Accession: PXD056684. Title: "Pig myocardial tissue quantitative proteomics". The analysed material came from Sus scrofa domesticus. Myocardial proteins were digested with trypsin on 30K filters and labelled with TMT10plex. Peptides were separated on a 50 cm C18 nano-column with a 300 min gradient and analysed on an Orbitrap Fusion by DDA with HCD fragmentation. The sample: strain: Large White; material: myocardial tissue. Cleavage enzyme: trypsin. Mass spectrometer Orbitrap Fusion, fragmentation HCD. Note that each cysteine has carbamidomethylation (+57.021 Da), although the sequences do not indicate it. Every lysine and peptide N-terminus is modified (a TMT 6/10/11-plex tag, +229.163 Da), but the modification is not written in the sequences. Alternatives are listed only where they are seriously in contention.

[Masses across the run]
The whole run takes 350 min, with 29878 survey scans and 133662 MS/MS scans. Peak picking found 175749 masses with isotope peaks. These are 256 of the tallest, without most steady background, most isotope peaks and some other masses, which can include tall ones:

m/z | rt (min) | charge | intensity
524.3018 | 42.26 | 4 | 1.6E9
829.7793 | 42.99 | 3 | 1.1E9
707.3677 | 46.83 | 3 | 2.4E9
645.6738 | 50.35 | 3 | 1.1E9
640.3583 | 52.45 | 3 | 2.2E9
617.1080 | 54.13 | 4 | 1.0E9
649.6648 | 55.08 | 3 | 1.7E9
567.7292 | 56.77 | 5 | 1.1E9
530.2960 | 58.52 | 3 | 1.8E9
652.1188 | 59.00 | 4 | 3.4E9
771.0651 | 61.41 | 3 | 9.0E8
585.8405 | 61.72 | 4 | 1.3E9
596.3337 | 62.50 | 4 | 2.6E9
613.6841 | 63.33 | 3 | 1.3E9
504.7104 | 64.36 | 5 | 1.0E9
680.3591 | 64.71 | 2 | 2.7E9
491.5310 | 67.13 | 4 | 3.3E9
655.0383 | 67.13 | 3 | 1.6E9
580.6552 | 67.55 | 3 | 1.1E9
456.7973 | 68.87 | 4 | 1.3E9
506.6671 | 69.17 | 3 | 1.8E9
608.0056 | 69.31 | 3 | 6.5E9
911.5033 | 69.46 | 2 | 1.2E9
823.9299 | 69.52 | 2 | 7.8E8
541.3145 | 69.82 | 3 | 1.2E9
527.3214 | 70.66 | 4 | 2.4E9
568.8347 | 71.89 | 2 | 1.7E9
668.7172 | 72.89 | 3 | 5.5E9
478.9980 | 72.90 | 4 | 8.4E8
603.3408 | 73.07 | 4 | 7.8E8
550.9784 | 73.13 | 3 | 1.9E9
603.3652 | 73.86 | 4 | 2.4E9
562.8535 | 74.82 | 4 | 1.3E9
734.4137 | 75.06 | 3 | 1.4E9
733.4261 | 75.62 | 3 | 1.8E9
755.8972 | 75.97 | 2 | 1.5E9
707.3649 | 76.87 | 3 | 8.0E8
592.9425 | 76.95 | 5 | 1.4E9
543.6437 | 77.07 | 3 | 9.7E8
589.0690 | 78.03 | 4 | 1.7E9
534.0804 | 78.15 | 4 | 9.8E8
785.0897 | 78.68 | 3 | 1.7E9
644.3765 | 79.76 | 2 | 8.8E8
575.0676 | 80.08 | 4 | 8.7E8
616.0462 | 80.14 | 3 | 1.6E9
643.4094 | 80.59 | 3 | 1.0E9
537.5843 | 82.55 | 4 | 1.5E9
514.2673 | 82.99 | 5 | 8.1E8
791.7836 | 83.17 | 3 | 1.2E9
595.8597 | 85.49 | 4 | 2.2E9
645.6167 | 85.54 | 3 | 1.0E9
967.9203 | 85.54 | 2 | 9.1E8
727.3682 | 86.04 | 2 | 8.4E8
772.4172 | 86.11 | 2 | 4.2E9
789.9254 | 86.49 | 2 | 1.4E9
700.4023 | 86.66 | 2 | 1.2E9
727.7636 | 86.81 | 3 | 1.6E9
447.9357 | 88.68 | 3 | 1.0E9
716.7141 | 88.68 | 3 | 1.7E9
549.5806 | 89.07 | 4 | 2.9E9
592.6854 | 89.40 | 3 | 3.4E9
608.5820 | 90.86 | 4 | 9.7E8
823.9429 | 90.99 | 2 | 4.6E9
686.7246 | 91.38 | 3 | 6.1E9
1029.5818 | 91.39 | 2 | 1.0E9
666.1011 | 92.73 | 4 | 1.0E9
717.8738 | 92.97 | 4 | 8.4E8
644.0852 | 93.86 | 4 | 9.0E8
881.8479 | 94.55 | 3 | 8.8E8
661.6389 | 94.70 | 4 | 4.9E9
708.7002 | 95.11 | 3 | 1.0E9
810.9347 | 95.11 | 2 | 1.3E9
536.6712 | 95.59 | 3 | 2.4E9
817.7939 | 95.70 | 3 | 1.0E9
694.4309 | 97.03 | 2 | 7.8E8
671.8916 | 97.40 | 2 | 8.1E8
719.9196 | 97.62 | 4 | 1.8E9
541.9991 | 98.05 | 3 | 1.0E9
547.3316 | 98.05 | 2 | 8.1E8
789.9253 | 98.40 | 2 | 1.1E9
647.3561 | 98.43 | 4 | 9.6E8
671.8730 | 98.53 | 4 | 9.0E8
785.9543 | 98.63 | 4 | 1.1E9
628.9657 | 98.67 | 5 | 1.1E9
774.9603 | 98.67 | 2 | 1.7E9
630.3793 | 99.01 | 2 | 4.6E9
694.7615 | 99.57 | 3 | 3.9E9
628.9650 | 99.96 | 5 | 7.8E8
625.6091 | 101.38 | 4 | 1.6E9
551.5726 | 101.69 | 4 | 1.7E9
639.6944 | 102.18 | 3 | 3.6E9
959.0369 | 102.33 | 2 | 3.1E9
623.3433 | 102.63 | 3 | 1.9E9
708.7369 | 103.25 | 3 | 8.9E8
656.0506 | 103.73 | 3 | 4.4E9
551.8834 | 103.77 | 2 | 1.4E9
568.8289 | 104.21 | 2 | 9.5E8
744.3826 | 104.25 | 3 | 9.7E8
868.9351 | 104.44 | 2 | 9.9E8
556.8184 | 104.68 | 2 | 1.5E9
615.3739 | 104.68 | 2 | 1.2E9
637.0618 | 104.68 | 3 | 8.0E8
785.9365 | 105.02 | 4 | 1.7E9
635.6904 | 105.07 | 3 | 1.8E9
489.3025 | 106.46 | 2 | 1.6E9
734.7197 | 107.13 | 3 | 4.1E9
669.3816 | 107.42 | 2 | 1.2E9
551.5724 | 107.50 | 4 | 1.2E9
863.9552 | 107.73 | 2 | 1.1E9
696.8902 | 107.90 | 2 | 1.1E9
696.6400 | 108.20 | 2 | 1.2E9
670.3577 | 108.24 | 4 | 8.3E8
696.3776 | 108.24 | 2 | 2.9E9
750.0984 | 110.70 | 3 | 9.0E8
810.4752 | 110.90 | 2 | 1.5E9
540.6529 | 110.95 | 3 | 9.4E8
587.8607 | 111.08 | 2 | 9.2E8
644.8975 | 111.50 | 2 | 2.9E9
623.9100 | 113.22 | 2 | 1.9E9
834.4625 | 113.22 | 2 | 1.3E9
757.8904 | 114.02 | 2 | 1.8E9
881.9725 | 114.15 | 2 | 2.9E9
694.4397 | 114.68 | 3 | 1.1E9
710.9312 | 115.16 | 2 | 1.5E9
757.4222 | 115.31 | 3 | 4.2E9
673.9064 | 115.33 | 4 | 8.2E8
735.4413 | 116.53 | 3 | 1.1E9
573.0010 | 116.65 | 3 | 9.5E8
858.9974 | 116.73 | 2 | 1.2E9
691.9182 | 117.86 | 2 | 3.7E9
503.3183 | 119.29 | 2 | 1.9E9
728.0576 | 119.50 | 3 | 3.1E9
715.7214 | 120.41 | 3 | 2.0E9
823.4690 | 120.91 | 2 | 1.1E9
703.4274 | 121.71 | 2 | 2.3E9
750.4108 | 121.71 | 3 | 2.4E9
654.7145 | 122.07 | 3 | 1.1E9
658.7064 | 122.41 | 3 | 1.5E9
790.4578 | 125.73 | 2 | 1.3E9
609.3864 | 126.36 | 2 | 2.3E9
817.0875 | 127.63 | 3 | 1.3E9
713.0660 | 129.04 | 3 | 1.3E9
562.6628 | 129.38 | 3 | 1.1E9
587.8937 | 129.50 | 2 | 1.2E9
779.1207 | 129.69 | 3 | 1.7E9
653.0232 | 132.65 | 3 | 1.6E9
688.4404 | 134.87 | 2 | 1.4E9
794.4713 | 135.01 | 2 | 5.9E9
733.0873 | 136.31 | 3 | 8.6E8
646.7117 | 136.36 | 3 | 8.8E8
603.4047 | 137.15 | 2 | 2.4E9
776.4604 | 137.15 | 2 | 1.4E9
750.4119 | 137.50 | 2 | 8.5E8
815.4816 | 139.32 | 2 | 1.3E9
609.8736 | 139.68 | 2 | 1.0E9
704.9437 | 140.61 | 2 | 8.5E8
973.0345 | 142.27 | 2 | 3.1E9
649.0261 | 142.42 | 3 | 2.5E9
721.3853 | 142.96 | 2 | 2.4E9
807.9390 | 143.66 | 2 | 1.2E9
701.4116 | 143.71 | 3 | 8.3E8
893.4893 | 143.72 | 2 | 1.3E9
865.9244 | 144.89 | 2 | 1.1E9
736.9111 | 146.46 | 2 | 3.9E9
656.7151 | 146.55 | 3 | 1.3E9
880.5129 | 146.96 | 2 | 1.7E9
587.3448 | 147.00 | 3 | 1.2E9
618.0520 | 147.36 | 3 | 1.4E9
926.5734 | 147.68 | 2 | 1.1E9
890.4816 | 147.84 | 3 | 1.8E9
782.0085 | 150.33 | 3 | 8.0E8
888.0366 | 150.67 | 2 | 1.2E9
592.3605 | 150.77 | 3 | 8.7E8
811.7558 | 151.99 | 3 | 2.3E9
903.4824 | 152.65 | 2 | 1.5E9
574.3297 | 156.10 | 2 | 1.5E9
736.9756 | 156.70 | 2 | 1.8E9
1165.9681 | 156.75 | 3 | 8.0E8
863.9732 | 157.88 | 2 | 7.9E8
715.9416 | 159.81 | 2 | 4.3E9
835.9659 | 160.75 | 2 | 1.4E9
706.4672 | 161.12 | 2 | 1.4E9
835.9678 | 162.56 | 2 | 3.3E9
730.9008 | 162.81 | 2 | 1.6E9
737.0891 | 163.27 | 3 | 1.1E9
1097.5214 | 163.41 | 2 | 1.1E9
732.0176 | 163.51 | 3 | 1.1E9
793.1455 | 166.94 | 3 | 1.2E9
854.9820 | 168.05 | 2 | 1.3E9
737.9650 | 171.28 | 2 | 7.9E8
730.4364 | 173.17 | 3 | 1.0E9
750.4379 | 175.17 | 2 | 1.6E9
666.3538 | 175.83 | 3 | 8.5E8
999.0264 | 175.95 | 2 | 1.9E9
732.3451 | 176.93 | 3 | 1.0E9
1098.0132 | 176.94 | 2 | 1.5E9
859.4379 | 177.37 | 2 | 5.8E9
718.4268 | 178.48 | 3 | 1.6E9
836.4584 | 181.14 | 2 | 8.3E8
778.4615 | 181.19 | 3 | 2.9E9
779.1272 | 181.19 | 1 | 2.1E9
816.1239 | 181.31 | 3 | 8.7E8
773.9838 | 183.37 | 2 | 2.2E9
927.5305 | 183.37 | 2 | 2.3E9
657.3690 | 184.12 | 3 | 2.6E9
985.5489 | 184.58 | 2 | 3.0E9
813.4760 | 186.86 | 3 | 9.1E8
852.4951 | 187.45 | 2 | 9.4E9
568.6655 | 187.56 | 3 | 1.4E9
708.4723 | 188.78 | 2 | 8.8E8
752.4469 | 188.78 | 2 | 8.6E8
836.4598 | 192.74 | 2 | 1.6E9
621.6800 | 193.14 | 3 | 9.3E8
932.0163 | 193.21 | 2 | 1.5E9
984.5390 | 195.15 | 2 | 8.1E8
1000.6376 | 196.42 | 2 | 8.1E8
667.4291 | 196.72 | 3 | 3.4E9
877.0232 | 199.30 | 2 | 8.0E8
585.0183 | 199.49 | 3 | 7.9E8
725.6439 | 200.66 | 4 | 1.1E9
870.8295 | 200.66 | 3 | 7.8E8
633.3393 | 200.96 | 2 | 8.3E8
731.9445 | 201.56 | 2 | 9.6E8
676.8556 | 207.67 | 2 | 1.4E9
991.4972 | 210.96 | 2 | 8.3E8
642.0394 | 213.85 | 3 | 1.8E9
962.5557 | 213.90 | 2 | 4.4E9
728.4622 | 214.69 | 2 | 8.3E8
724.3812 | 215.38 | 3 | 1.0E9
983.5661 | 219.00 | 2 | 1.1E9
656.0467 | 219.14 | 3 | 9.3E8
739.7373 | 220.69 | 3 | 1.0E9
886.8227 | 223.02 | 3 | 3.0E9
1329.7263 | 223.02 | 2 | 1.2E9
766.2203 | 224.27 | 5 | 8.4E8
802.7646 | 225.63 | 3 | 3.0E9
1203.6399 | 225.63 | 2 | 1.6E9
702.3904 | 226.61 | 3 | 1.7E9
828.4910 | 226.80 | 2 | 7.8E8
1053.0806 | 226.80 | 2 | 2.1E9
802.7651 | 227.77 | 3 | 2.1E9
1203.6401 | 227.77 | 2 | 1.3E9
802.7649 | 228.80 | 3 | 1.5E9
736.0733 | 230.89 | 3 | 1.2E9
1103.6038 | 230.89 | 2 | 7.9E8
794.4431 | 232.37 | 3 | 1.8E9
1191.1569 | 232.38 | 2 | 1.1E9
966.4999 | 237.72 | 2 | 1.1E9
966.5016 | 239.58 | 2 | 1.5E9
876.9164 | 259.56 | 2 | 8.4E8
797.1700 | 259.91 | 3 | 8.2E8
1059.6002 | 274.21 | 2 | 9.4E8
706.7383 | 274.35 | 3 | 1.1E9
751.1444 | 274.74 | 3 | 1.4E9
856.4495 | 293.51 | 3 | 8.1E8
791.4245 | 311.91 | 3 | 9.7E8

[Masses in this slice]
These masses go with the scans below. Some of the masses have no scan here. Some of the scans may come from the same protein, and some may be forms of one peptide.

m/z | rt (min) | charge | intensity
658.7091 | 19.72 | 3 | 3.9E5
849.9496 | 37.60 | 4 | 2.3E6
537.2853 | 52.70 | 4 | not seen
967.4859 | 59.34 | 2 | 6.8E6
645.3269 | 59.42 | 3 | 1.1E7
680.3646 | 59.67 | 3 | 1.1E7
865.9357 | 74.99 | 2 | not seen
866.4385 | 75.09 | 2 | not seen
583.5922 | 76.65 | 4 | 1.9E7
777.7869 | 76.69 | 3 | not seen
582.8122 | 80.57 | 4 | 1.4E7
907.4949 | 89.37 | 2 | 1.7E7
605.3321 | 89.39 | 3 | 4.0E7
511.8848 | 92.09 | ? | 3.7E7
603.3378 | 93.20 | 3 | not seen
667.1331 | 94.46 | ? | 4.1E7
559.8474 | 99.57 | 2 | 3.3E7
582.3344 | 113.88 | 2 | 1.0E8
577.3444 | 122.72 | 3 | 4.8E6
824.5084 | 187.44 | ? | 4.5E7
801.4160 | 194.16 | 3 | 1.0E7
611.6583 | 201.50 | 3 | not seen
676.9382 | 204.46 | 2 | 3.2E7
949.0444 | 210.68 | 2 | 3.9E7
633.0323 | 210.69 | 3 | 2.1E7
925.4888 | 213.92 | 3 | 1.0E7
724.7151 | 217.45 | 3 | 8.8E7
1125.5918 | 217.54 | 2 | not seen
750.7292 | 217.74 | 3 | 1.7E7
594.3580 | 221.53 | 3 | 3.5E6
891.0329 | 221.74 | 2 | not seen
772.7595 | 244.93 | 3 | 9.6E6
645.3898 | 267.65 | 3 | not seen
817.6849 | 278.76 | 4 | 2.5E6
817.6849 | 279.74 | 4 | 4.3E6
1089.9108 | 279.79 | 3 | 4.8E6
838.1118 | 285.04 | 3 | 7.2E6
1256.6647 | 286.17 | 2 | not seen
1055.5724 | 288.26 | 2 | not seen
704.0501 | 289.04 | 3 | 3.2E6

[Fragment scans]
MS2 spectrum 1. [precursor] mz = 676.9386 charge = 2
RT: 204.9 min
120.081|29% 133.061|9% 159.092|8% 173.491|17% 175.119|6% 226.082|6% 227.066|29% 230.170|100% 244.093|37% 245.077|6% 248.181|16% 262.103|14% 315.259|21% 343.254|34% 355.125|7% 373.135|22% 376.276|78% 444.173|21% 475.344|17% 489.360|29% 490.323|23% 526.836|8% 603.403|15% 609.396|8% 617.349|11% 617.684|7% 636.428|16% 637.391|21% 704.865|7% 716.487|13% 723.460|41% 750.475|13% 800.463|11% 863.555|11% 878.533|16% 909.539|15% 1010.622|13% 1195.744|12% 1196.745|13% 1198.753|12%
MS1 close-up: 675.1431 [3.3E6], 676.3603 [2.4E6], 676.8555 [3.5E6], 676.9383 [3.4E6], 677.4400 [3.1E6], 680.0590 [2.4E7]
ID: LFFLQVK - 0.90
Peaks accounted for:
- 120.08: imm F
- 230.17: whole tag
- 315.26: a1
- 343.25: b1
- 376.28: y1
- 475.34: y2
- 490.32: b2
- 603.40: y3
- 609.40: a3
- 637.39: b3
- 716.49: y4
- 750.48: b4
- 863.56: y5
- 878.53: b5
- 1010.62: y6

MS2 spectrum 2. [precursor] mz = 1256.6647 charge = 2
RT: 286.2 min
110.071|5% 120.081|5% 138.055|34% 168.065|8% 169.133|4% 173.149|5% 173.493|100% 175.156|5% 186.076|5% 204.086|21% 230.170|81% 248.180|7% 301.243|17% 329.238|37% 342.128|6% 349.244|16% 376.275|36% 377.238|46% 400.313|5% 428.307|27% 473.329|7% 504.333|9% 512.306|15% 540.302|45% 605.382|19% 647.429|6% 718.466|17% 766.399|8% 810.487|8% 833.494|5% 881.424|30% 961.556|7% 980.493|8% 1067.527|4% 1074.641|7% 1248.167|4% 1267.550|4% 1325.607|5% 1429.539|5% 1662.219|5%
ID: FYPEDVSEELIQDITQK - 0.99
Peaks accounted for:
- 120.08: imm F
- 230.17: whole tag
- 342.13: int(PED)
- 349.24: a1
- 376.28: y1
- 377.24: b1
- 504.33: y2
- 512.31: a2
- 540.30: b2
- 605.38: y3
- 718.47: y4
- 766.40: b4
- 833.49: y5
- 881.42: b5
- 961.56: y6
- 980.49: b6
- 1067.53: b7
- 1074.64: y7
- 1325.61: b9

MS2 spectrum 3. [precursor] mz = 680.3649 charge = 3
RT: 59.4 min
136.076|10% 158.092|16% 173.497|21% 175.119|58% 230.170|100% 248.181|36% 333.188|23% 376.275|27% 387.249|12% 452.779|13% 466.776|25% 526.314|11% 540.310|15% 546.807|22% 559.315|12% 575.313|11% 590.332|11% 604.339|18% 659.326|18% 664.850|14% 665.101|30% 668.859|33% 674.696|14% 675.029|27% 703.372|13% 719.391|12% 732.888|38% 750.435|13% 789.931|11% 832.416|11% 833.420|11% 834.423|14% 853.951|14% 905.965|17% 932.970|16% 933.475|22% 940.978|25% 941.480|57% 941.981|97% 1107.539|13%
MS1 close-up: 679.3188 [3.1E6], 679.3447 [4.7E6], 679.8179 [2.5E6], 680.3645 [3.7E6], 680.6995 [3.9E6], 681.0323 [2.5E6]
ID: SEKEFQEQLESAR - 0.99
Peaks accounted for:
- 158.09: y1-NH3
- 175.12: y1
- 230.17: whole tag
- 333.19: y3
- 466.78: b4++
- 540.31: b5++
- 575.31: y5
- 604.34: b6++
- 668.86: b7++
- 703.37: y6
- 732.89: b8++
- 832.42: y7
- 853.95: b10++
- 1107.54: y9

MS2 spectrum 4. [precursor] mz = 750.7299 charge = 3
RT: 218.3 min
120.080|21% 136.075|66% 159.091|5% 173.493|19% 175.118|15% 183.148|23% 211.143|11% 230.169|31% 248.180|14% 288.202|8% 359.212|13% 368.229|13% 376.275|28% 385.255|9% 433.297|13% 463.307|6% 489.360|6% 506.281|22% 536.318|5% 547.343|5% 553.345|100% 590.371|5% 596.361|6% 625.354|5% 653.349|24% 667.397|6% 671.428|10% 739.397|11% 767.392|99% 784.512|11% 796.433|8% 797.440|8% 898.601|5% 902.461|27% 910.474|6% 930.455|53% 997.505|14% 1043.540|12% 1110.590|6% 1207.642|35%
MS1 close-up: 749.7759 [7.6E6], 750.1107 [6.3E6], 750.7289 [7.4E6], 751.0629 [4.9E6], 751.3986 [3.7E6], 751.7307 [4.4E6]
ID: EFFNYLPLSNQDPAPIR - 0.99
Peaks accounted for:
- 120.08: imm F
- 136.08: imm Y
- 175.12: y1
- 183.15: int(LP-CO)
- 211.14: int(LP)
- 230.17: whole tag
- 288.20: y2
- 359.21: b1
- 368.23: y3-NH3
- 385.26: y3
- 506.28: b2
- 536.32: y5-NH3
- 553.35: y5
- 625.35: a3
- 653.35: b3
- 739.40: a4
- 767.39: b4
- 796.43: y7
- 902.46: a5
- 910.47: y8
- 930.46: b5
- 997.51: y9
- 1043.54: b6
- 1110.59: y10
- 1207.64: y11
Probably mixed in: VLTQLITGPNAIEAYGK (3+, m/z 749.44): y1 376.28, y2 433.30, y3 596.36, y4 667.40, b4 671.43, b5 784.51

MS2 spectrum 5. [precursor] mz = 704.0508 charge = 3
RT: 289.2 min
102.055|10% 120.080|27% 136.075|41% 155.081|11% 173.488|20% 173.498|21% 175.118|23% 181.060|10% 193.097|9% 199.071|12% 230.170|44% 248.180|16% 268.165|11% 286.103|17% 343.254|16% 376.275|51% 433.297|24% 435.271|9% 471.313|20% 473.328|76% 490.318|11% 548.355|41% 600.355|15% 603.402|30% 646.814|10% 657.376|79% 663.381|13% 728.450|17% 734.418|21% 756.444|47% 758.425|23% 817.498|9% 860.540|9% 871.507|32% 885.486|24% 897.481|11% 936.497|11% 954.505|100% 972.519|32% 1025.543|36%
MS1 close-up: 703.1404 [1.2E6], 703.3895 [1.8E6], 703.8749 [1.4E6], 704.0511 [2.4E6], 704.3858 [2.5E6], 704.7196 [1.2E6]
ID: IQEGVESLAGYADIFLR - 0.99
Peaks accounted for:
- 102.06: imm E
- 120.08: imm F
- 136.08: imm Y
- 175.12: y1
- 230.17: whole tag
- 343.25: b1
- 435.27: y3
- 471.31: b2
- 548.36: y4
- 600.36: b3
- 657.38: b4
- 663.38: y5
- 728.45: a5
- 734.42: y6
- 756.44: b5
- 885.49: b6
- 897.48: y7
- 936.50: y8-H2O
- 954.51: y8
- 972.52: b7
- 1025.54: y9

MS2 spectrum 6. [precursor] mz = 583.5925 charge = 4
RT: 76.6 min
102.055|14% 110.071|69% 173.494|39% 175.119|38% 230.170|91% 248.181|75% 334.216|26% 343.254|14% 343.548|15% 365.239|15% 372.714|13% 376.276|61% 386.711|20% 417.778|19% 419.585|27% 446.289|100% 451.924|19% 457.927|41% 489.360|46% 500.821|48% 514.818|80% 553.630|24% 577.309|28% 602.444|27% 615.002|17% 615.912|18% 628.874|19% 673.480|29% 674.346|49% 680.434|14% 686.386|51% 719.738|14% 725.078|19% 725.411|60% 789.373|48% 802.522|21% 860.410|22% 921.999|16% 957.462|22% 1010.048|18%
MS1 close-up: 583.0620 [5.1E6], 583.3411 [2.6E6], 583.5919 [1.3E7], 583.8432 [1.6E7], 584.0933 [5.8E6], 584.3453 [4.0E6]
ID: ERQEAEEAKEALLK - 0.99
Peaks accounted for:
- 102.06: imm E
- 230.17: whole tag
- 376.28: y1
- 386.71: b4++
- 489.36: y2
- 553.63: b10+++
- 577.31: b11+++
- 602.44: y3
- 615.00: b12+++
- 615.91: y7++
- 673.48: y4
- 680.43: y8++
- 802.52: y5
- 922.00: b12++

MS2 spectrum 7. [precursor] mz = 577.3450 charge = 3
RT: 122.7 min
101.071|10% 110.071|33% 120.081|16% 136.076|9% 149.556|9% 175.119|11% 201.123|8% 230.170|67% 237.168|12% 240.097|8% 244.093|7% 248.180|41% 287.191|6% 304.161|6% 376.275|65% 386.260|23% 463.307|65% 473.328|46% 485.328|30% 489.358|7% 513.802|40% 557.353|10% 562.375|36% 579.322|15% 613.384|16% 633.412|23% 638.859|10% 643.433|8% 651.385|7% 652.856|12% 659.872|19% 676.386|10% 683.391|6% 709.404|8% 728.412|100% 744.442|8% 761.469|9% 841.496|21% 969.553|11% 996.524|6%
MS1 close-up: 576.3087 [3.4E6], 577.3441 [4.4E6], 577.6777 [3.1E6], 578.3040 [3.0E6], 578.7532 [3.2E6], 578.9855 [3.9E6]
ID: GVVQDLQQAVSK - 0.99
Peaks accounted for:
- 101.07: imm Q
- 230.17: whole tag
- 244.09: int(QD)
- 287.19: b1
- 376.28: y1
- 386.26: b2
- 463.31: y2
- 485.33: b3
- 562.38: y3
- 613.38: b4
- 633.41: y4
- 728.41: b5
- 744.44: y5-NH3
- 761.47: y5
- 841.50: b6
- 969.55: b7

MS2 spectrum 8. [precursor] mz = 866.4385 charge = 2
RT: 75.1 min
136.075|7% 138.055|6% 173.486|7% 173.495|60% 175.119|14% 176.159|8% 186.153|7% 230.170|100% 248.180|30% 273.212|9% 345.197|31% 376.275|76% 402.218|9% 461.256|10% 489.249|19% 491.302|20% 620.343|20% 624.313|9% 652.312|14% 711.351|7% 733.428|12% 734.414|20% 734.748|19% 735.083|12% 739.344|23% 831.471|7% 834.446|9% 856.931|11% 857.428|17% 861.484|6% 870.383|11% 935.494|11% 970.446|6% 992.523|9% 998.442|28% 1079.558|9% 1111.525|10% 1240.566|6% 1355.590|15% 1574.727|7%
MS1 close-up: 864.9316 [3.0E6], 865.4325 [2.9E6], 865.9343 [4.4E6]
ID: DGSYSMQIEDK as its M+1 isotope - 0.99
Peaks accounted for:
- 136.08: imm Y
- 230.17: whole tag
- 345.20: b1
- 376.28: y1
- 402.22: b2
- 461.26: a3
- 489.25: b3
- 491.30: y2
- 620.34: y3
- 624.31: a4
- 652.31: b4
- 711.35: a5
- 733.43: y4
- 739.34: b5
- 856.93: parent-H2O++
- 857.43: parent-NH3++
- 861.48: y5
- 870.38: b6
- 970.45: a7
- 992.52: y6
- 998.44: b7
- 1079.56: y7
- 1111.53: b8
- 1240.57: b9
- 1355.59: b10

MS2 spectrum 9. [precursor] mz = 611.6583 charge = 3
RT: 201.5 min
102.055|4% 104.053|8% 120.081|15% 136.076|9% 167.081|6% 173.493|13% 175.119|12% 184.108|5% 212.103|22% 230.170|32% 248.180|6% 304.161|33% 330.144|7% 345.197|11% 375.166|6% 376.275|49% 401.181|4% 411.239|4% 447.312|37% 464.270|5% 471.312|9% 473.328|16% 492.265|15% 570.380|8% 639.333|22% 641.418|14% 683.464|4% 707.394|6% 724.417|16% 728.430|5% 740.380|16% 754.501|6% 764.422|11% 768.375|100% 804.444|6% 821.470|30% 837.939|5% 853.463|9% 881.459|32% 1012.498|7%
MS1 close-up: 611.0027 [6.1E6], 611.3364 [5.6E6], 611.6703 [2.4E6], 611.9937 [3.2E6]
ID: DFFEIMPNYAK - 0.99
Peaks accounted for:
- 102.06: imm E
- 104.05: imm M
- 120.08: imm F
- 136.08: imm Y
- 184.11: int(PN-CO)
- 212.10: int(PN)
- 230.17: whole tag
- 345.20: b1
- 375.17: int(PNY)
- 376.28: y1
- 411.24: y5++
- 447.31: y2
- 464.27: a2
- 492.27: b2
- 639.33: b3
- 707.39: y4-NH3
- 724.42: y4
- 740.38: a4
- 768.38: b4
- 804.44: y5-NH3
- 821.47: y5
- 853.46: a5
- 881.46: b5
- 1012.50: b6

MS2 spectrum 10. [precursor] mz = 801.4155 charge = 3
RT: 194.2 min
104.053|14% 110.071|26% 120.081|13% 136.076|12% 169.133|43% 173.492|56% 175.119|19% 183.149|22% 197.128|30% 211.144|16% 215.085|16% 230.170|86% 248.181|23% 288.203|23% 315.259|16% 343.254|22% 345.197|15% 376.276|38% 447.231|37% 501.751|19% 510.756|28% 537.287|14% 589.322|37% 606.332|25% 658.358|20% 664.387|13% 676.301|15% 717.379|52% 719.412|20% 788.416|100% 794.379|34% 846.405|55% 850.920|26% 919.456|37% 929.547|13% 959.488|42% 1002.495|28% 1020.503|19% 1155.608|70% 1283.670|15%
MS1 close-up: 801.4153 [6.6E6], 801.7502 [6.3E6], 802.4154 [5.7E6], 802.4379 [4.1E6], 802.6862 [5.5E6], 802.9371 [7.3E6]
ID: IMDQAMTVGAPVIGLNDSGGAR - 0.99
Peaks accounted for:
- 104.05: imm M
- 169.13: int(PV-CO)
- 175.12: y1
- 197.13: int(PV)
- 230.17: whole tag
- 315.26: a1
- 343.25: b1
- 447.23: y5
- 589.32: b3
- 676.30: y7
- 717.38: b4
- 788.42: b5
- 846.41: y9
- 919.46: b6
- 959.49: y10
- 1002.50: b7-H2O
- 1020.50: b7
- 1155.61: y12
- 1283.67: y14

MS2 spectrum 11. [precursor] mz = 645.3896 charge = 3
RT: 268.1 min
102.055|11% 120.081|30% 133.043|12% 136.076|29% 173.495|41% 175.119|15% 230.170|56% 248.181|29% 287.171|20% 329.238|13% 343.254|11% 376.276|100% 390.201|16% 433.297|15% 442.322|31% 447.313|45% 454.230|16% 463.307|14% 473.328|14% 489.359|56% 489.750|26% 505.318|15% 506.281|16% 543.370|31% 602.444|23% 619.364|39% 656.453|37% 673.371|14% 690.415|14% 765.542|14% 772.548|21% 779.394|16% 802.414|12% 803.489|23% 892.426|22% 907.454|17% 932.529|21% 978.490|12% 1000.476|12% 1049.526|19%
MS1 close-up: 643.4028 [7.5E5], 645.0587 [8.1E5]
ID: EFLCQAALGLILK - 0.99
Peaks accounted for:
- 102.06: imm E
- 120.08: imm F
- 133.04: imm C(cam)
- 230.17: whole tag
- 376.28: y1
- 489.36: y2
- 506.28: b2
- 602.44: y3
- 619.36: b3
- 772.55: y5
- 779.39: b4
- 907.45: b5
- 978.49: b6
- 1049.53: b7

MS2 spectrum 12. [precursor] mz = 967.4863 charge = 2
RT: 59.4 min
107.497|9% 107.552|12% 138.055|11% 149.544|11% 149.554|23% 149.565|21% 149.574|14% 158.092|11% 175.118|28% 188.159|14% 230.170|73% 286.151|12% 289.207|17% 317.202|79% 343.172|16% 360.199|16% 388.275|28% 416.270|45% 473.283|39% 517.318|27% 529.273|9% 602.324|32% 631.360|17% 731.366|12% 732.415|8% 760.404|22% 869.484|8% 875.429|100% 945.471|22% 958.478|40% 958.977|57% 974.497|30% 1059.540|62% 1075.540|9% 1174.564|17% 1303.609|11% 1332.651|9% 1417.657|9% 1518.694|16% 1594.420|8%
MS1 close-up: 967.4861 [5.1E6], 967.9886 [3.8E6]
ID: SVTNEDVTQEELGGAR - 0.99
Peaks accounted for:
- 158.09: y1-NH3
- 175.12: y1
- 230.17: whole tag
- 286.15: y3-NH3
- 289.21: a1
- 317.20: b1
- 343.17: y4-NH3
- 360.20: y4
- 388.28: a2
- 416.27: b2
- 473.28: y5
- 517.32: b3
- 602.32: y6
- 631.36: b4
- 731.37: y7
- 760.40: b5
- 875.43: b6
- 958.48: parent-H2O++
- 958.98: parent-NH3++
- 974.50: b7
- 1059.54: y10
- 1075.54: b8
- 1174.56: y11
- 1303.61: y12
- 1332.65: b10
- 1417.66: y13
- 1518.69: y14

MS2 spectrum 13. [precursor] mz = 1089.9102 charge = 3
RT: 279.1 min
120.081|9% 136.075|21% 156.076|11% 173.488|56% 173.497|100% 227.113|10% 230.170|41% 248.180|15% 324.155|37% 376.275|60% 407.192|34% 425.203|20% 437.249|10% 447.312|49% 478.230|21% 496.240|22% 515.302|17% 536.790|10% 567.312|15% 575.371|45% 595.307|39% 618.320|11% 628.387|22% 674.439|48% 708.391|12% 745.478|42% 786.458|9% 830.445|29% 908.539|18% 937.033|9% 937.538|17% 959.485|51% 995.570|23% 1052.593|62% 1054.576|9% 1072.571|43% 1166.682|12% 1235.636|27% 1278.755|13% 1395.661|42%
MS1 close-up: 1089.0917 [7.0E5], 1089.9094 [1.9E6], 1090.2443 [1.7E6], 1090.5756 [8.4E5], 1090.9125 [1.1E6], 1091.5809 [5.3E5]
ID: DGILSDEIYCPPETAVLLGSYAVQAK - 0.99
Peaks accounted for:
- 136.08: imm Y
- 230.17: whole tag
- 324.16: int(PPE)
- 376.28: y1
- 425.20: int(PPET)
- 447.31: y2
- 496.24: int(PPETA)
- 515.30: b3
- 575.37: y3
- 595.31: int(PPETAV)
- 628.39: b4
- 674.44: y4
- 745.48: y5
- 830.45: b6
- 908.54: y6
- 937.03: y16++
- 937.54: y16++ M+1
- 959.49: b7
- 995.57: y7
- 1052.59: y8
- 1072.57: b8
- 1235.64: b9
- 1278.76: y10
- 1395.66: b10

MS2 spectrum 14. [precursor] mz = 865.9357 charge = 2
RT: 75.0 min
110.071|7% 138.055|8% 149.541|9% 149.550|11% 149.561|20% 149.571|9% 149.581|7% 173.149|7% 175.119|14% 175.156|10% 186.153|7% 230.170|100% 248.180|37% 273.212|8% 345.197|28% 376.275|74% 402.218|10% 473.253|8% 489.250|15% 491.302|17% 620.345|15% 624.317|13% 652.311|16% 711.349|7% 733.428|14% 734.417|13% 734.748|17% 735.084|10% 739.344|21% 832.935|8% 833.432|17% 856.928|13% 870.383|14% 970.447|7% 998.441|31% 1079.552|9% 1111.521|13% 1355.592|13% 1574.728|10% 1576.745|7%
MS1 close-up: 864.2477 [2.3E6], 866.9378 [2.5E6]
ID: DGSYSMQIEDK - 0.99
Peaks accounted for:
- 230.17: whole tag
- 345.20: b1
- 376.28: y1
- 402.22: b2
- 489.25: b3
- 491.30: y2
- 620.35: y3
- 624.32: a4
- 652.31: b4
- 711.35: a5
- 733.43: y4
- 739.34: b5
- 856.93: parent-H2O++
- 870.38: b6
- 970.45: a7
- 998.44: b7
- 1079.55: y7
- 1111.52: b8
- 1355.59: b10

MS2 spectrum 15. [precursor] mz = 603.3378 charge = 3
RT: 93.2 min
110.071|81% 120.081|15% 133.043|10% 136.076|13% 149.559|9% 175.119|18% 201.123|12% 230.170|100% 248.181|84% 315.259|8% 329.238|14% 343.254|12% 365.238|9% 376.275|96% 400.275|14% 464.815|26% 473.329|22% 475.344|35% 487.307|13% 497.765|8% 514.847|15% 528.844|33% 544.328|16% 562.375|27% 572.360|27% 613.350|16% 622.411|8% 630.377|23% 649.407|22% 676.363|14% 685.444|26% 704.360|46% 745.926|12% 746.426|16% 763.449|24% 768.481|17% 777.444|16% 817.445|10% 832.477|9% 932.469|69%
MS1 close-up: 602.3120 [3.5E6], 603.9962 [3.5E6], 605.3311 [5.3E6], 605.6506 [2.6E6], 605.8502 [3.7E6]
ID: VASGCLDINSSVK - 0.99
Peaks accounted for:
- 133.04: imm C(cam)
- 230.17: whole tag
- 329.24: b1
- 376.28: y1
- 400.28: b2
- 475.34: y2
- 487.31: b3
- 544.33: b4
- 562.38: y3
- 649.41: y4
- 676.36: a5
- 704.36: b5
- 746.43: y5-NH3
- 763.45: y5
- 817.45: b6
- 932.47: b7

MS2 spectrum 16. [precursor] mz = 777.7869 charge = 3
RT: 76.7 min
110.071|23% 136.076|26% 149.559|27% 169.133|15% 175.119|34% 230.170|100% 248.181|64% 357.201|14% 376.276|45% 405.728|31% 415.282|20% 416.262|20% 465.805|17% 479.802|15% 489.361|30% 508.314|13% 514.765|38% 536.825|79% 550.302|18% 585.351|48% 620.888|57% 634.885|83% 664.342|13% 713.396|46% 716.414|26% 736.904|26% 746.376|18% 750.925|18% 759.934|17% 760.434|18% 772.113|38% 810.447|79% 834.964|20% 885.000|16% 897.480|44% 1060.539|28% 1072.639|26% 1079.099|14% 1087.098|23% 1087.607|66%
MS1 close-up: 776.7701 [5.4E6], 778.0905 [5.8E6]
ID: ERQEAEEAKEALLK - 0.60
Peaks accounted for:
- 230.17: whole tag
- 376.28: y1
- 489.36: y2
- 772.11: parent-NH3+++
Probably mixed in: KLEEGGPVYSPPAEAAVR (3+, m/z 776.77): y1 175.12, y4 416.26, y7 713.40, y8 810.45, y9 897.48, y10 1060.54, b6 1072.64

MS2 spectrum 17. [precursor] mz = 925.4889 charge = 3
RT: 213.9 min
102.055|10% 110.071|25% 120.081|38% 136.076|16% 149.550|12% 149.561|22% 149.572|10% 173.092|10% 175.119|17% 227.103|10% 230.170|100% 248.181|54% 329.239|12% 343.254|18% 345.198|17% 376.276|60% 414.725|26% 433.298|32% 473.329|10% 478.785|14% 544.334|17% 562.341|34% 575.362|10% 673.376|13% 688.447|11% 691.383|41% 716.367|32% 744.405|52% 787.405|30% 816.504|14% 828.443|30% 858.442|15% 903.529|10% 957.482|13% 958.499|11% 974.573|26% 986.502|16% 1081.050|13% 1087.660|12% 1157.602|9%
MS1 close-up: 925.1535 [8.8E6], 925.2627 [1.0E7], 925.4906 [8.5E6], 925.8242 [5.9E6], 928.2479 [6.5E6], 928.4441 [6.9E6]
ID: IETGVQQGDEVSVHYDPMIAK - 0.35
Peaks accounted for:
- 102.06: imm E
- 110.07: imm H
- 136.08: imm Y
- 230.17: whole tag
- 343.25: b1
- 376.28: y1
- 858.44: y13-NH3++
- 903.53: y6
- 1157.60: b9

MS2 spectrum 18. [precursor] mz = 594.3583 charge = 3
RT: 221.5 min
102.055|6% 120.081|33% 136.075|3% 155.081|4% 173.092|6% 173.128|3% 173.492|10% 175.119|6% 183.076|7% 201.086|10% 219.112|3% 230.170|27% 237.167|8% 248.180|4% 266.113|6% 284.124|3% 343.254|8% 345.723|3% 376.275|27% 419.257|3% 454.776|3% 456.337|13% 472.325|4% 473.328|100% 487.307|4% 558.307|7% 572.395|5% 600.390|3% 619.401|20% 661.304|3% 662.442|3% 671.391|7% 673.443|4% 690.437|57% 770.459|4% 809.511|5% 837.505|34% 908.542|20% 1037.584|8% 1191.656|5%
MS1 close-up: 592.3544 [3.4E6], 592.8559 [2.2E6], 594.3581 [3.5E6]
ID: LLYAFAEATVPK - 0.99
Peaks accounted for:
- 102.06: imm E
- 120.08: imm F
- 136.08: imm Y
- 155.08: int(AT-H2O)
- 173.09: int(AT)
- 183.08: int(AE-H2O)
- 201.09: int(AE)
- 219.11: int(AF)
- 230.17: whole tag
- 237.17: y2++
- 343.25: b1
- 376.28: y1
- 456.34: b2
- 473.33: y2
- 572.40: y3
- 619.40: b3
- 662.44: a4
- 673.44: y4
- 690.44: b4
- 809.51: a5
- 837.51: b5
- 908.54: b6
- 1037.58: b7
- 1191.66: b9-H2O

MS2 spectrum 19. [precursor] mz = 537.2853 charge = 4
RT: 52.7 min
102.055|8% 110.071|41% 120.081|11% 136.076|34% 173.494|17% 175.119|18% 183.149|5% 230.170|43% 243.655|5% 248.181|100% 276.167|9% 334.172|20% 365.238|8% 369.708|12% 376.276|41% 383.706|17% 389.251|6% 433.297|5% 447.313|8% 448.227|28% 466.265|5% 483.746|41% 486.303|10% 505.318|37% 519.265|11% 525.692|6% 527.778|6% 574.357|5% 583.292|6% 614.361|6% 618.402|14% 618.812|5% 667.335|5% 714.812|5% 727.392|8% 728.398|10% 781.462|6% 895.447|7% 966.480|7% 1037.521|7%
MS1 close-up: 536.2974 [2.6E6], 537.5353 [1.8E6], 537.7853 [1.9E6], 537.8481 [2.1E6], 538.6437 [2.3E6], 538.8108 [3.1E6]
ID: GHENVEAAQAEYIEK - 0.99
Peaks accounted for:
- 102.06: imm E
- 110.07: imm H
- 136.08: imm Y
- 230.17: whole tag
- 334.17: b4++
- 376.28: y1
- 383.71: b5++
- 448.23: b6++
- 483.75: b7++
- 505.32: y2
- 519.27: b8++
- 583.29: b9++
- 618.40: y3
- 618.81: b10++
- 667.34: b4
- 781.46: y4
- 895.45: b6
- 966.48: b7
- 1037.52: b8

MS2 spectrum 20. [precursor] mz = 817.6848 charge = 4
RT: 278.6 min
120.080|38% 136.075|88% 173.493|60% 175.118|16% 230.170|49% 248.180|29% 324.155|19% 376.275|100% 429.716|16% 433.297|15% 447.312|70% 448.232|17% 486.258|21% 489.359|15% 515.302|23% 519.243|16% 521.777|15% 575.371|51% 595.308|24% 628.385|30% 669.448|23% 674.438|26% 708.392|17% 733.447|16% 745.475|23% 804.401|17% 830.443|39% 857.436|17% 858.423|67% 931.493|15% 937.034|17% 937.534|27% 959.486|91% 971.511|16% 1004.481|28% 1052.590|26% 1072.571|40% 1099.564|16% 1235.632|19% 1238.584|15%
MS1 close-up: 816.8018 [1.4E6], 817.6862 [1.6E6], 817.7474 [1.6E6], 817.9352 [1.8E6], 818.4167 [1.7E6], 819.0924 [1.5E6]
The same neutral mass as scan 13, at another charge. The peaks in common include that scan's b9, y1, y2, y3, y4, y5, y8 and y16++.
ID: DGILSDEIYCPPETAVLLGSYAVQAK - 0.99
Peaks accounted for:
- 136.08: imm Y
- 230.17: whole tag
- 324.16: int(PPE)
- 376.28: y1
- 447.31: y2
- 515.30: b3
- 575.37: y3
- 595.31: int(PPETAV)
- 628.39: b4
- 674.44: y4
- 745.48: y5
- 830.44: b6
- 931.49: a7
- 937.03: y16++
- 937.53: y16++ M+1
- 959.49: b7
- 1052.59: y8
- 1072.57: b8
- 1235.63: b9

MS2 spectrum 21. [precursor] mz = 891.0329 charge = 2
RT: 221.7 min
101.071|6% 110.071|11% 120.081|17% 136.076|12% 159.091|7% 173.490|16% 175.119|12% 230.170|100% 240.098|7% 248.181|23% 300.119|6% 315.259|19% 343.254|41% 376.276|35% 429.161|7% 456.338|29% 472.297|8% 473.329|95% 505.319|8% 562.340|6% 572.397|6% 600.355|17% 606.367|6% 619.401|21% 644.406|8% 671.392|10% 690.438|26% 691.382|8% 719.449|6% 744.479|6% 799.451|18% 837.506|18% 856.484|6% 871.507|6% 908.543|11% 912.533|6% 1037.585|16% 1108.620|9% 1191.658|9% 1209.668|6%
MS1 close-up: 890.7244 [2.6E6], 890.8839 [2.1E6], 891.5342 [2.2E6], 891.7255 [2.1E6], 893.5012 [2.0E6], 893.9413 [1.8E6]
The same neutral mass as scan 18, in a different charge state and at about the same time. Recurring here: scan 18's b3, b4, b5, b6, b7, y1, y2 and y3.
ID: LLYAFAEATVPK - 0.99
Peaks accounted for:
- 120.08: imm F
- 136.08: imm Y
- 230.17: whole tag
- 315.26: a1
- 343.25: b1
- 376.28: y1
- 456.34: b2
- 473.33: y2
- 572.40: y3
- 619.40: b3
- 690.44: b4
- 744.48: y5
- 837.51: b5
- 908.54: b6
- 1037.59: b7
- 1108.62: b8
- 1191.66: b9-H2O
- 1209.67: b9

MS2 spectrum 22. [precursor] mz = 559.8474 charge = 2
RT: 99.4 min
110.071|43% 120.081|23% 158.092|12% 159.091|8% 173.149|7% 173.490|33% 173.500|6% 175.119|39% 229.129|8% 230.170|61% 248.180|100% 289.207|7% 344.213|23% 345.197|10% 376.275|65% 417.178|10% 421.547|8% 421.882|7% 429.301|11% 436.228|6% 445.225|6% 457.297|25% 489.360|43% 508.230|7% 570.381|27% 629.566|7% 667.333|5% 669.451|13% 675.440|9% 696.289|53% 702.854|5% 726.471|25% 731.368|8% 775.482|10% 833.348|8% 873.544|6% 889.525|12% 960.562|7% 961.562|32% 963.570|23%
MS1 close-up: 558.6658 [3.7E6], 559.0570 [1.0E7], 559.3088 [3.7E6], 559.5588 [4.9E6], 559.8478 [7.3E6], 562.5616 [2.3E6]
ID: NIIVGFAR - 0.99
Peaks accounted for:
- 120.08: imm F
- 158.09: y1-NH3
- 175.12: y1
- 229.13: y2-NH3
- 230.17: whole tag
- 344.21: b1
- 429.30: a2
- 457.30: b2
- 570.38: b3
- 669.45: b4
- 726.47: b5
- 775.48: y7
- 873.54: b6

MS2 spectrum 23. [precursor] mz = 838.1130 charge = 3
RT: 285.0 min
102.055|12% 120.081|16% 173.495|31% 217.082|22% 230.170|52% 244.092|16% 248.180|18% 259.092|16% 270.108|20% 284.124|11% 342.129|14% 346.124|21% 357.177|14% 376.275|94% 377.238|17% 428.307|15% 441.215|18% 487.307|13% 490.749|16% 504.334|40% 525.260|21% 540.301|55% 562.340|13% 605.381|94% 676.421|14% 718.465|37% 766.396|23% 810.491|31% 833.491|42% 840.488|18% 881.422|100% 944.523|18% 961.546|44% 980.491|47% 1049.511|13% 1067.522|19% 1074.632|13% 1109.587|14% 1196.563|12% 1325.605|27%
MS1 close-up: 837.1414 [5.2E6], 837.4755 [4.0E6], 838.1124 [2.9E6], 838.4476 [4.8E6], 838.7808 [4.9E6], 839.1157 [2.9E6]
The same neutral mass as scan 2, in a different charge state. Shared peaks include that scan's b9, y1, y2, y3, y4, y5, y6 and y7.
ID: FYPEDVSEELIQDITQK - 0.99
Peaks accounted for:
- 102.06: imm E
- 120.08: imm F
- 217.08: int(SE)
- 230.17: whole tag
- 244.09: int(QD)
- 259.09: int(EE)
- 342.13: int(PED)
- 346.12: int(SEE)
- 357.18: int(IQD)
- 376.28: y1
- 377.24: b1
- 487.31: y2-NH3
- 504.33: y2
- 540.30: b2
- 605.38: y3
- 718.47: y4
- 766.40: b4
- 833.49: y5
- 881.42: b5
- 944.52: y6-NH3
- 961.55: y6
- 980.49: b6
- 1049.51: b7-H2O
- 1067.52: b7
- 1074.63: y7
- 1196.56: b8
- 1325.61: b9

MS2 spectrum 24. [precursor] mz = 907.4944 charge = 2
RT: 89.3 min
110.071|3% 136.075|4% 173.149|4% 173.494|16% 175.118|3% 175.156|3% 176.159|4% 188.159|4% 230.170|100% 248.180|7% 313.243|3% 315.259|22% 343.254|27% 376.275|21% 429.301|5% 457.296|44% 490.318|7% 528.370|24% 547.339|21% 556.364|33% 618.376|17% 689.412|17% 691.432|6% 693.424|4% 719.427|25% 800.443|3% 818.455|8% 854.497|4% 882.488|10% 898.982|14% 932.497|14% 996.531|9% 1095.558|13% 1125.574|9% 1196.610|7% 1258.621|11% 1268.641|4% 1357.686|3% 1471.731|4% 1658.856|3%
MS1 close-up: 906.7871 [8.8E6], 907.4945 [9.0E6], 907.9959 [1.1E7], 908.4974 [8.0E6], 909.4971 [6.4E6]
ID: INVYYNEAAGNK - 0.99
Peaks accounted for:
- 136.08: imm Y
- 230.17: whole tag
- 315.26: a1
- 343.25: b1
- 376.28: y1
- 429.30: a2
- 457.30: b2
- 490.32: y2
- 528.37: a3
- 547.34: y3
- 556.36: b3
- 618.38: y4
- 689.41: y5
- 691.43: a4
- 719.43: b4
- 800.44: y6-H2O
- 818.46: y6
- 854.50: a5
- 882.49: b5
- 898.98: parent-NH3++
- 932.50: y7
- 996.53: b6
- 1095.56: y8
- 1125.57: b7
- 1196.61: b8
- 1258.62: y9
- 1357.69: y10
- 1471.73: y11

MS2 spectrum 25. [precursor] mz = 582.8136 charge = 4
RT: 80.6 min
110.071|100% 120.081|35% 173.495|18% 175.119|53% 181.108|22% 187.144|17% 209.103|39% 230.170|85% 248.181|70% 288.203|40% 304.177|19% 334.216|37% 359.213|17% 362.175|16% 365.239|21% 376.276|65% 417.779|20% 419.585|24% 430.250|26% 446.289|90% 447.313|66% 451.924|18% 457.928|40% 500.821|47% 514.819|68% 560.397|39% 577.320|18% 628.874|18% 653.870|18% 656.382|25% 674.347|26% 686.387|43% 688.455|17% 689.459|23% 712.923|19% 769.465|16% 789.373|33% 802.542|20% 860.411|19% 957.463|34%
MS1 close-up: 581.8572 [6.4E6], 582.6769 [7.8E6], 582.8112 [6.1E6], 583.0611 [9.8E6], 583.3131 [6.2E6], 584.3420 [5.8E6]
ID: not identified

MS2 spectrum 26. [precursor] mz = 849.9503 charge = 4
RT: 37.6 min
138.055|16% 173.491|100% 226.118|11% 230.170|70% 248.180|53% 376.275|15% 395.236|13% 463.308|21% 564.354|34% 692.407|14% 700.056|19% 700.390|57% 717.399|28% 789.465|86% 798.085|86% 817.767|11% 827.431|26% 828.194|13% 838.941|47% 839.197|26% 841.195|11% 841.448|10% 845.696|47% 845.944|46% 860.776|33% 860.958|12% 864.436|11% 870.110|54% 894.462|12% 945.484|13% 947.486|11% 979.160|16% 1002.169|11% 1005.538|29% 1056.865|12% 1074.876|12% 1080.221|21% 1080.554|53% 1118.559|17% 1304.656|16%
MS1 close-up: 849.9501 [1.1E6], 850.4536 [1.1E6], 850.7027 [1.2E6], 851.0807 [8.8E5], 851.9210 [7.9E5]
ID: GSTIETEQKEDKNEDSEPQTSK - 0.90
Peaks accounted for:
- 226.12: int(PQ)
- 230.17: whole tag
- 376.28: y1
- 395.24: y5++
- 463.31: y2
- 564.35: y3
- 692.41: y4
- 717.40: b5
- 789.47: y5
- 798.09: b15+++
- 838.94: b11++
- 845.70: parent-NH3++++
- 845.94: parent-NH3++++ M+1
- 860.96: y11++
- 870.11: b17+++
- 947.49: b7
- 1005.54: y7
- 1304.66: b17++

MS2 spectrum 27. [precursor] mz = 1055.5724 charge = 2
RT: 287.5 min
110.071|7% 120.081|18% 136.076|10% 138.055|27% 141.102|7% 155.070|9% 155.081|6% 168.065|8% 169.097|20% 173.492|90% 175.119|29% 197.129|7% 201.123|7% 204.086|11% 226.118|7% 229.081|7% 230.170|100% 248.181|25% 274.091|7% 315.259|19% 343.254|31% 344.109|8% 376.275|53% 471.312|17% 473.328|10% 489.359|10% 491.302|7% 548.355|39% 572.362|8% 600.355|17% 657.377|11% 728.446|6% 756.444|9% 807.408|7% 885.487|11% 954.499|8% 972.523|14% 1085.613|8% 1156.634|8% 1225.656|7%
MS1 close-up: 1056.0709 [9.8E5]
The same neutral mass as scan 5, at another charge, but 2 min earlier. Shared peaks include that scan's b3, b4, b5, b6, b7, y1, y4 and y8.
ID: IQEGVESLAGYADIFLR - 0.99
Peaks accounted for:
- 120.08: imm F
- 136.08: imm Y
- 175.12: y1
- 230.17: whole tag
- 315.26: a1
- 343.25: b1
- 471.31: b2
- 548.36: y4
- 572.36: a3
- 600.36: b3
- 657.38: b4
- 728.45: a5
- 756.44: b5
- 885.49: b6
- 954.50: y8
- 972.52: b7
- 1085.61: b8
- 1156.63: b9
- 1225.66: y11

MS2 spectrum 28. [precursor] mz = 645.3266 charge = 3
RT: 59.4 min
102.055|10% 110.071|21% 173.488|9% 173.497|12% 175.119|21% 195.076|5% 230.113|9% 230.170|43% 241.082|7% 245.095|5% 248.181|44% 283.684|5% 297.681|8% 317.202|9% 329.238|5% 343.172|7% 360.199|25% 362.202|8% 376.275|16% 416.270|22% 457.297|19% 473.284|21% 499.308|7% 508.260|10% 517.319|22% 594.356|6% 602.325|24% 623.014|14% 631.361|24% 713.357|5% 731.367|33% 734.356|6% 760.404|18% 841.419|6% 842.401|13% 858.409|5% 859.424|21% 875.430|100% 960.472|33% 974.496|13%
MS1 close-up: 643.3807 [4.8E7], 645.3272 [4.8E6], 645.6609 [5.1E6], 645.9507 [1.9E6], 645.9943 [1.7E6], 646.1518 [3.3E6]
Same neutral mass as scan 12, in a different charge state and at about the same time. Shared peaks include that scan's b5, b6, b7, y1, y4, y5, y6 and y7.
ID: SVTNEDVTQEELGGAR - 0.99
Peaks accounted for:
- 102.06: imm E
- 175.12: y1
- 230.11: int(TQ)
- 230.17: whole tag
- 317.20: b1
- 343.17: y4-NH3
- 360.20: y4
- 416.27: b2
- 473.28: y5
- 499.31: b3-H2O
- 517.32: b3
- 602.33: y6
- 631.36: b4
- 713.36: y7-H2O
- 731.37: y7
- 760.40: b5
- 841.42: y8-H2O
- 842.40: y8-NH3
- 858.41: b6-NH3
- 859.42: y8
- 875.43: b6
- 960.47: y9
- 974.50: b7

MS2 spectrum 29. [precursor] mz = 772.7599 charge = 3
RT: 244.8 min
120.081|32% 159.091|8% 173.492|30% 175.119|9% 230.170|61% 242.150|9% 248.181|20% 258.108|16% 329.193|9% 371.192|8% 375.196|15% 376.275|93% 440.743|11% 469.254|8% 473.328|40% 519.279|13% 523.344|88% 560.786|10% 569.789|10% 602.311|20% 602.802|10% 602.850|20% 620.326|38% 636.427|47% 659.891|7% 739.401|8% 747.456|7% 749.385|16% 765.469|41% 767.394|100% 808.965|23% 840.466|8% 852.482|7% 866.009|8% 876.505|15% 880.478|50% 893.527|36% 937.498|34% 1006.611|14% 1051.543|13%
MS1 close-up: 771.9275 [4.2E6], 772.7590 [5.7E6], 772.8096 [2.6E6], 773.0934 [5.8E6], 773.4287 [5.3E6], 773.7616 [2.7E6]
ID: MSATFIGNSTAIQELFK - 0.80; else M[Oxidation]AATFIGNSTAIQELFK - 0.20
Peaks accounted for, taking the likeliest candidate:
- 120.08: imm F
- 230.17: whole tag
- 242.15: int(IQ)
- 258.11: int(QE)
- 371.19: int(IQE)
- 376.28: y1
- 519.28: b3
- 523.34: y2
- 602.31: b4-H2O
- 620.33: b4
- 636.43: y3
- 739.40: a5
- 747.46: y4-H2O
- 749.39: b5-H2O
- 765.47: y4
- 767.39: b5
- 840.47: y13-NH3++
- 852.48: a6
- 876.51: y5-NH3
- 880.48: b6
- 893.53: y5
- 937.50: b7
- 1006.61: y6
- 1051.54: b8

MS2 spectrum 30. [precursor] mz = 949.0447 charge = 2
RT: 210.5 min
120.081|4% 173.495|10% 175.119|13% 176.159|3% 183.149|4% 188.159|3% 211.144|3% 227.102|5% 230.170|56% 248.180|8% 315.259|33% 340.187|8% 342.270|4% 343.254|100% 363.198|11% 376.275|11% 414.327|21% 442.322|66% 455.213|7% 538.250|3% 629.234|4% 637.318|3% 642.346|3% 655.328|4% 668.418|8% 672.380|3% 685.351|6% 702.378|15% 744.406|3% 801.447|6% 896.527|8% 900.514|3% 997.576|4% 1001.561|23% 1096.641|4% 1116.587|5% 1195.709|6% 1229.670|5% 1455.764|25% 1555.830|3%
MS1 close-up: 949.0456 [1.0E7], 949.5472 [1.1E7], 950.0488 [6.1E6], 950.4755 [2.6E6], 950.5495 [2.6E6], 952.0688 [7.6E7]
ID: LVPELDTVVPLESTR - 0.99
Peaks accounted for:
- 175.12: y1
- 183.15: int(PL-CO)
- 211.14: int(PL)
- 227.10: int(PE)
- 230.17: whole tag
- 315.26: a1
- 340.19: int(PEL)
- 343.25: b1
- 363.20: y3
- 414.33: a2
- 442.32: b2
- 455.21: int(PELD)
- 655.33: int(PELDTV)
- 668.42: b4
- 685.35: y6-NH3
- 702.38: y6
- 801.45: y7
- 896.53: b6
- 900.51: y8
- 997.58: b7
- 1001.56: y9
- 1096.64: b8
- 1116.59: y10
- 1195.71: b9
- 1229.67: y11
- 1455.76: y13

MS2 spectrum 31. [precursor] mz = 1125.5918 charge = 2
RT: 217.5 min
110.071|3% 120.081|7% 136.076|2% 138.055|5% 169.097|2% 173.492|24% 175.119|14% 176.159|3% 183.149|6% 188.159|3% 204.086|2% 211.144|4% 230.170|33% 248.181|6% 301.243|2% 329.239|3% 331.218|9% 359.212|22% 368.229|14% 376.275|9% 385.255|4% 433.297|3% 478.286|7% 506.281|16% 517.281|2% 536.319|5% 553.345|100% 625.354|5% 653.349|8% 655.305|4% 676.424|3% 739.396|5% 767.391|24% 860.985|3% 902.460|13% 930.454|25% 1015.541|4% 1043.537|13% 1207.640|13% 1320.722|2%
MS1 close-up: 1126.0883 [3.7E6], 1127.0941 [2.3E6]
The same neutral mass as scan 4, at another charge. Shared peaks include scan 4's b3, b4, b5, b6, y1, y3, y5 and y11.
ID: EFFNYLPLSNQDPAPIR - 0.99
Peaks accounted for:
- 120.08: imm F
- 136.08: imm Y
- 169.10: int(PA)
- 175.12: y1
- 183.15: int(LP-CO)
- 211.14: int(LP)
- 230.17: whole tag
- 331.22: a1
- 359.21: b1
- 368.23: y3-NH3
- 385.26: y3
- 478.29: a2
- 506.28: b2
- 536.32: y5-NH3
- 553.35: y5
- 625.35: a3
- 653.35: b3
- 655.31: int(PLSNQD)
- 739.40: a4
- 767.39: b4
- 902.46: a5
- 930.45: b5
- 1015.54: a6
- 1043.54: b6
- 1207.64: y11
- 1320.72: y12

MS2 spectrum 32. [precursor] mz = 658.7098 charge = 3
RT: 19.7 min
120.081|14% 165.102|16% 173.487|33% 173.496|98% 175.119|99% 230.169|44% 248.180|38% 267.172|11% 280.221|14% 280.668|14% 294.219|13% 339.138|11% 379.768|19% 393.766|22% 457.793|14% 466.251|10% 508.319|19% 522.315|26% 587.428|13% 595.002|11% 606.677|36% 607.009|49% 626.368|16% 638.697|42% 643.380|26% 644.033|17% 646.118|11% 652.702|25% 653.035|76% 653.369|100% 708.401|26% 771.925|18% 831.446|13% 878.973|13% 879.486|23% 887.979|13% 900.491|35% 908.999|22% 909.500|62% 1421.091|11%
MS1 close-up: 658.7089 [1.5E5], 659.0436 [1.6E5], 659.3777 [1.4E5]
ID: KAQQELEEQTRR - 0.99
Peaks accounted for:
- 175.12: y1
- 230.17: whole tag
- 280.67: y4++
- 294.22: b1++
- 393.77: b3++
- 457.79: b4++
- 466.25: y7++
- 522.32: b5++
- 587.43: b1
- 643.38: b7++
- 652.70: parent-H2O+++
- 653.04: parent-NH3+++
- 653.37: parent-NH3+++ M+1
- 771.93: b9++
- 900.49: b11++

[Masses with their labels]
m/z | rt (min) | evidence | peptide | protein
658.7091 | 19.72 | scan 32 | KAQQELEEQTRR | MSN
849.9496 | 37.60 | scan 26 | GSTIETEQKEDKNEDSEPQTSK | Protein enabled homolog (A0A481BSH3)
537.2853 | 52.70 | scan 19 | GHENVEAAQAEYIEK | PCCB
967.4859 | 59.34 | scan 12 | SVTNEDVTQEELGGAR | PCCB
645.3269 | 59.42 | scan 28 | SVTNEDVTQEELGGAR | PCCB
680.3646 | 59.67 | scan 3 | SEKEFQEQLESAR | MCCC1
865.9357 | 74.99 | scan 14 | DGSYSMQIEDK | MCCC1
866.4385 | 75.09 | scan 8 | DGSYSMQIEDK as its M+1 isotope | MCCC1
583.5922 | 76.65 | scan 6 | ERQEAEEAKEALLK | MSN
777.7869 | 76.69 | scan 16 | ERQEAEEAKEALLK (uncertain) | MSN, if the peptide is right
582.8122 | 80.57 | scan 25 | unknown | -
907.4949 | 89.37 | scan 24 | INVYYNEAAGNK | Tubulin beta chain (P02554)
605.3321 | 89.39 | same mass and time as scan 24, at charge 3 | INVYYNEAAGNK | Tubulin beta chain (P02554)
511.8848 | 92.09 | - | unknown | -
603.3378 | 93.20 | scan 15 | VASGCLDINSSVK | PCCB
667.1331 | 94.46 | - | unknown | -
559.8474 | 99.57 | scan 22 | NIIVGFAR | PCCB
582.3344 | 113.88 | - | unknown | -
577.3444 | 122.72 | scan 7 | GVVQDLQQAVSK | EEF1D
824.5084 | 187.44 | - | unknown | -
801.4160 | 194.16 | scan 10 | IMDQAMTVGAPVIGLNDSGGAR | PCCB
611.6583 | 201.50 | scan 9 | DFFEIMPNYAK | PCCB
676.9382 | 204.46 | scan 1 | LFFLQVK | MSN (or a close relative)
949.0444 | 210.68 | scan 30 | LVPELDTVVPLESTR | PCCB
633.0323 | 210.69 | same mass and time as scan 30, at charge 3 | LVPELDTVVPLESTR | PCCB
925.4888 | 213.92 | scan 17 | IETGVQQGDEVSVHYDPMIAK (only a guess) | MCCC1, if the peptide is right
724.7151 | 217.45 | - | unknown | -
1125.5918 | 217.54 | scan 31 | EFFNYLPLSNQDPAPIR | PCCB
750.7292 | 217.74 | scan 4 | EFFNYLPLSNQDPAPIR | PCCB
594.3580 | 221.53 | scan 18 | LLYAFAEATVPK | PCCB
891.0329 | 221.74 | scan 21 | LLYAFAEATVPK | PCCB
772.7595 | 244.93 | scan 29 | MSATFIGNSTAIQELFK (uncertain) | Tubulin beta chain (P02554), if the peptide is right
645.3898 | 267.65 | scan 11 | EFLCQAALGLILK | MCCC1
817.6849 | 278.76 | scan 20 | DGILSDEIYCPPETAVLLGSYAVQAK | a variant or close relative of MSN
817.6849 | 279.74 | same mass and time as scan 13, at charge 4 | DGILSDEIYCPPETAVLLGSYAVQAK | a variant or close relative of MSN
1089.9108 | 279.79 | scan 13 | DGILSDEIYCPPETAVLLGSYAVQAK | a variant or close relative of MSN
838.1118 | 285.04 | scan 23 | FYPEDVSEELIQDITQK | a variant or close relative of MSN
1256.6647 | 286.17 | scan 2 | FYPEDVSEELIQDITQK | a variant or close relative of MSN
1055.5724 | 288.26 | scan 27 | IQEGVESLAGYADIFLR | PCCB
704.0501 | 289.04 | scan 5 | IQEGVESLAGYADIFLR | PCCB

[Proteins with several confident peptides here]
- Scans 1, 2, 6, 13, 20, 23 and 32: 5 peptides of Moesin (MSN, P26042) or of its close relatives. Scan 16 may belong here too.
- Scans 3, 8, 11 and 14: 3 peptides of Methylcrotonyl-CoA carboxylase subunit 1 (MCCC1, A0A4X1UXD8). These scans cover residues 214-226, 500-512 and 565-575 of its 935 residues. Scan 17 may belong here too.
- Scans 4, 5, 9, 10, 12, 15, 18, 19, 21, 22, 27, 28, 30 and 31: 10 peptides of Propionyl-CoA carboxylase beta chain, mitochondrial (PCCB, P79384). These scans cover residues 144-182, 233-248, 273-289, 298-312, 328-346, 361-373, 415-426 and 475-489 of its 539 residues.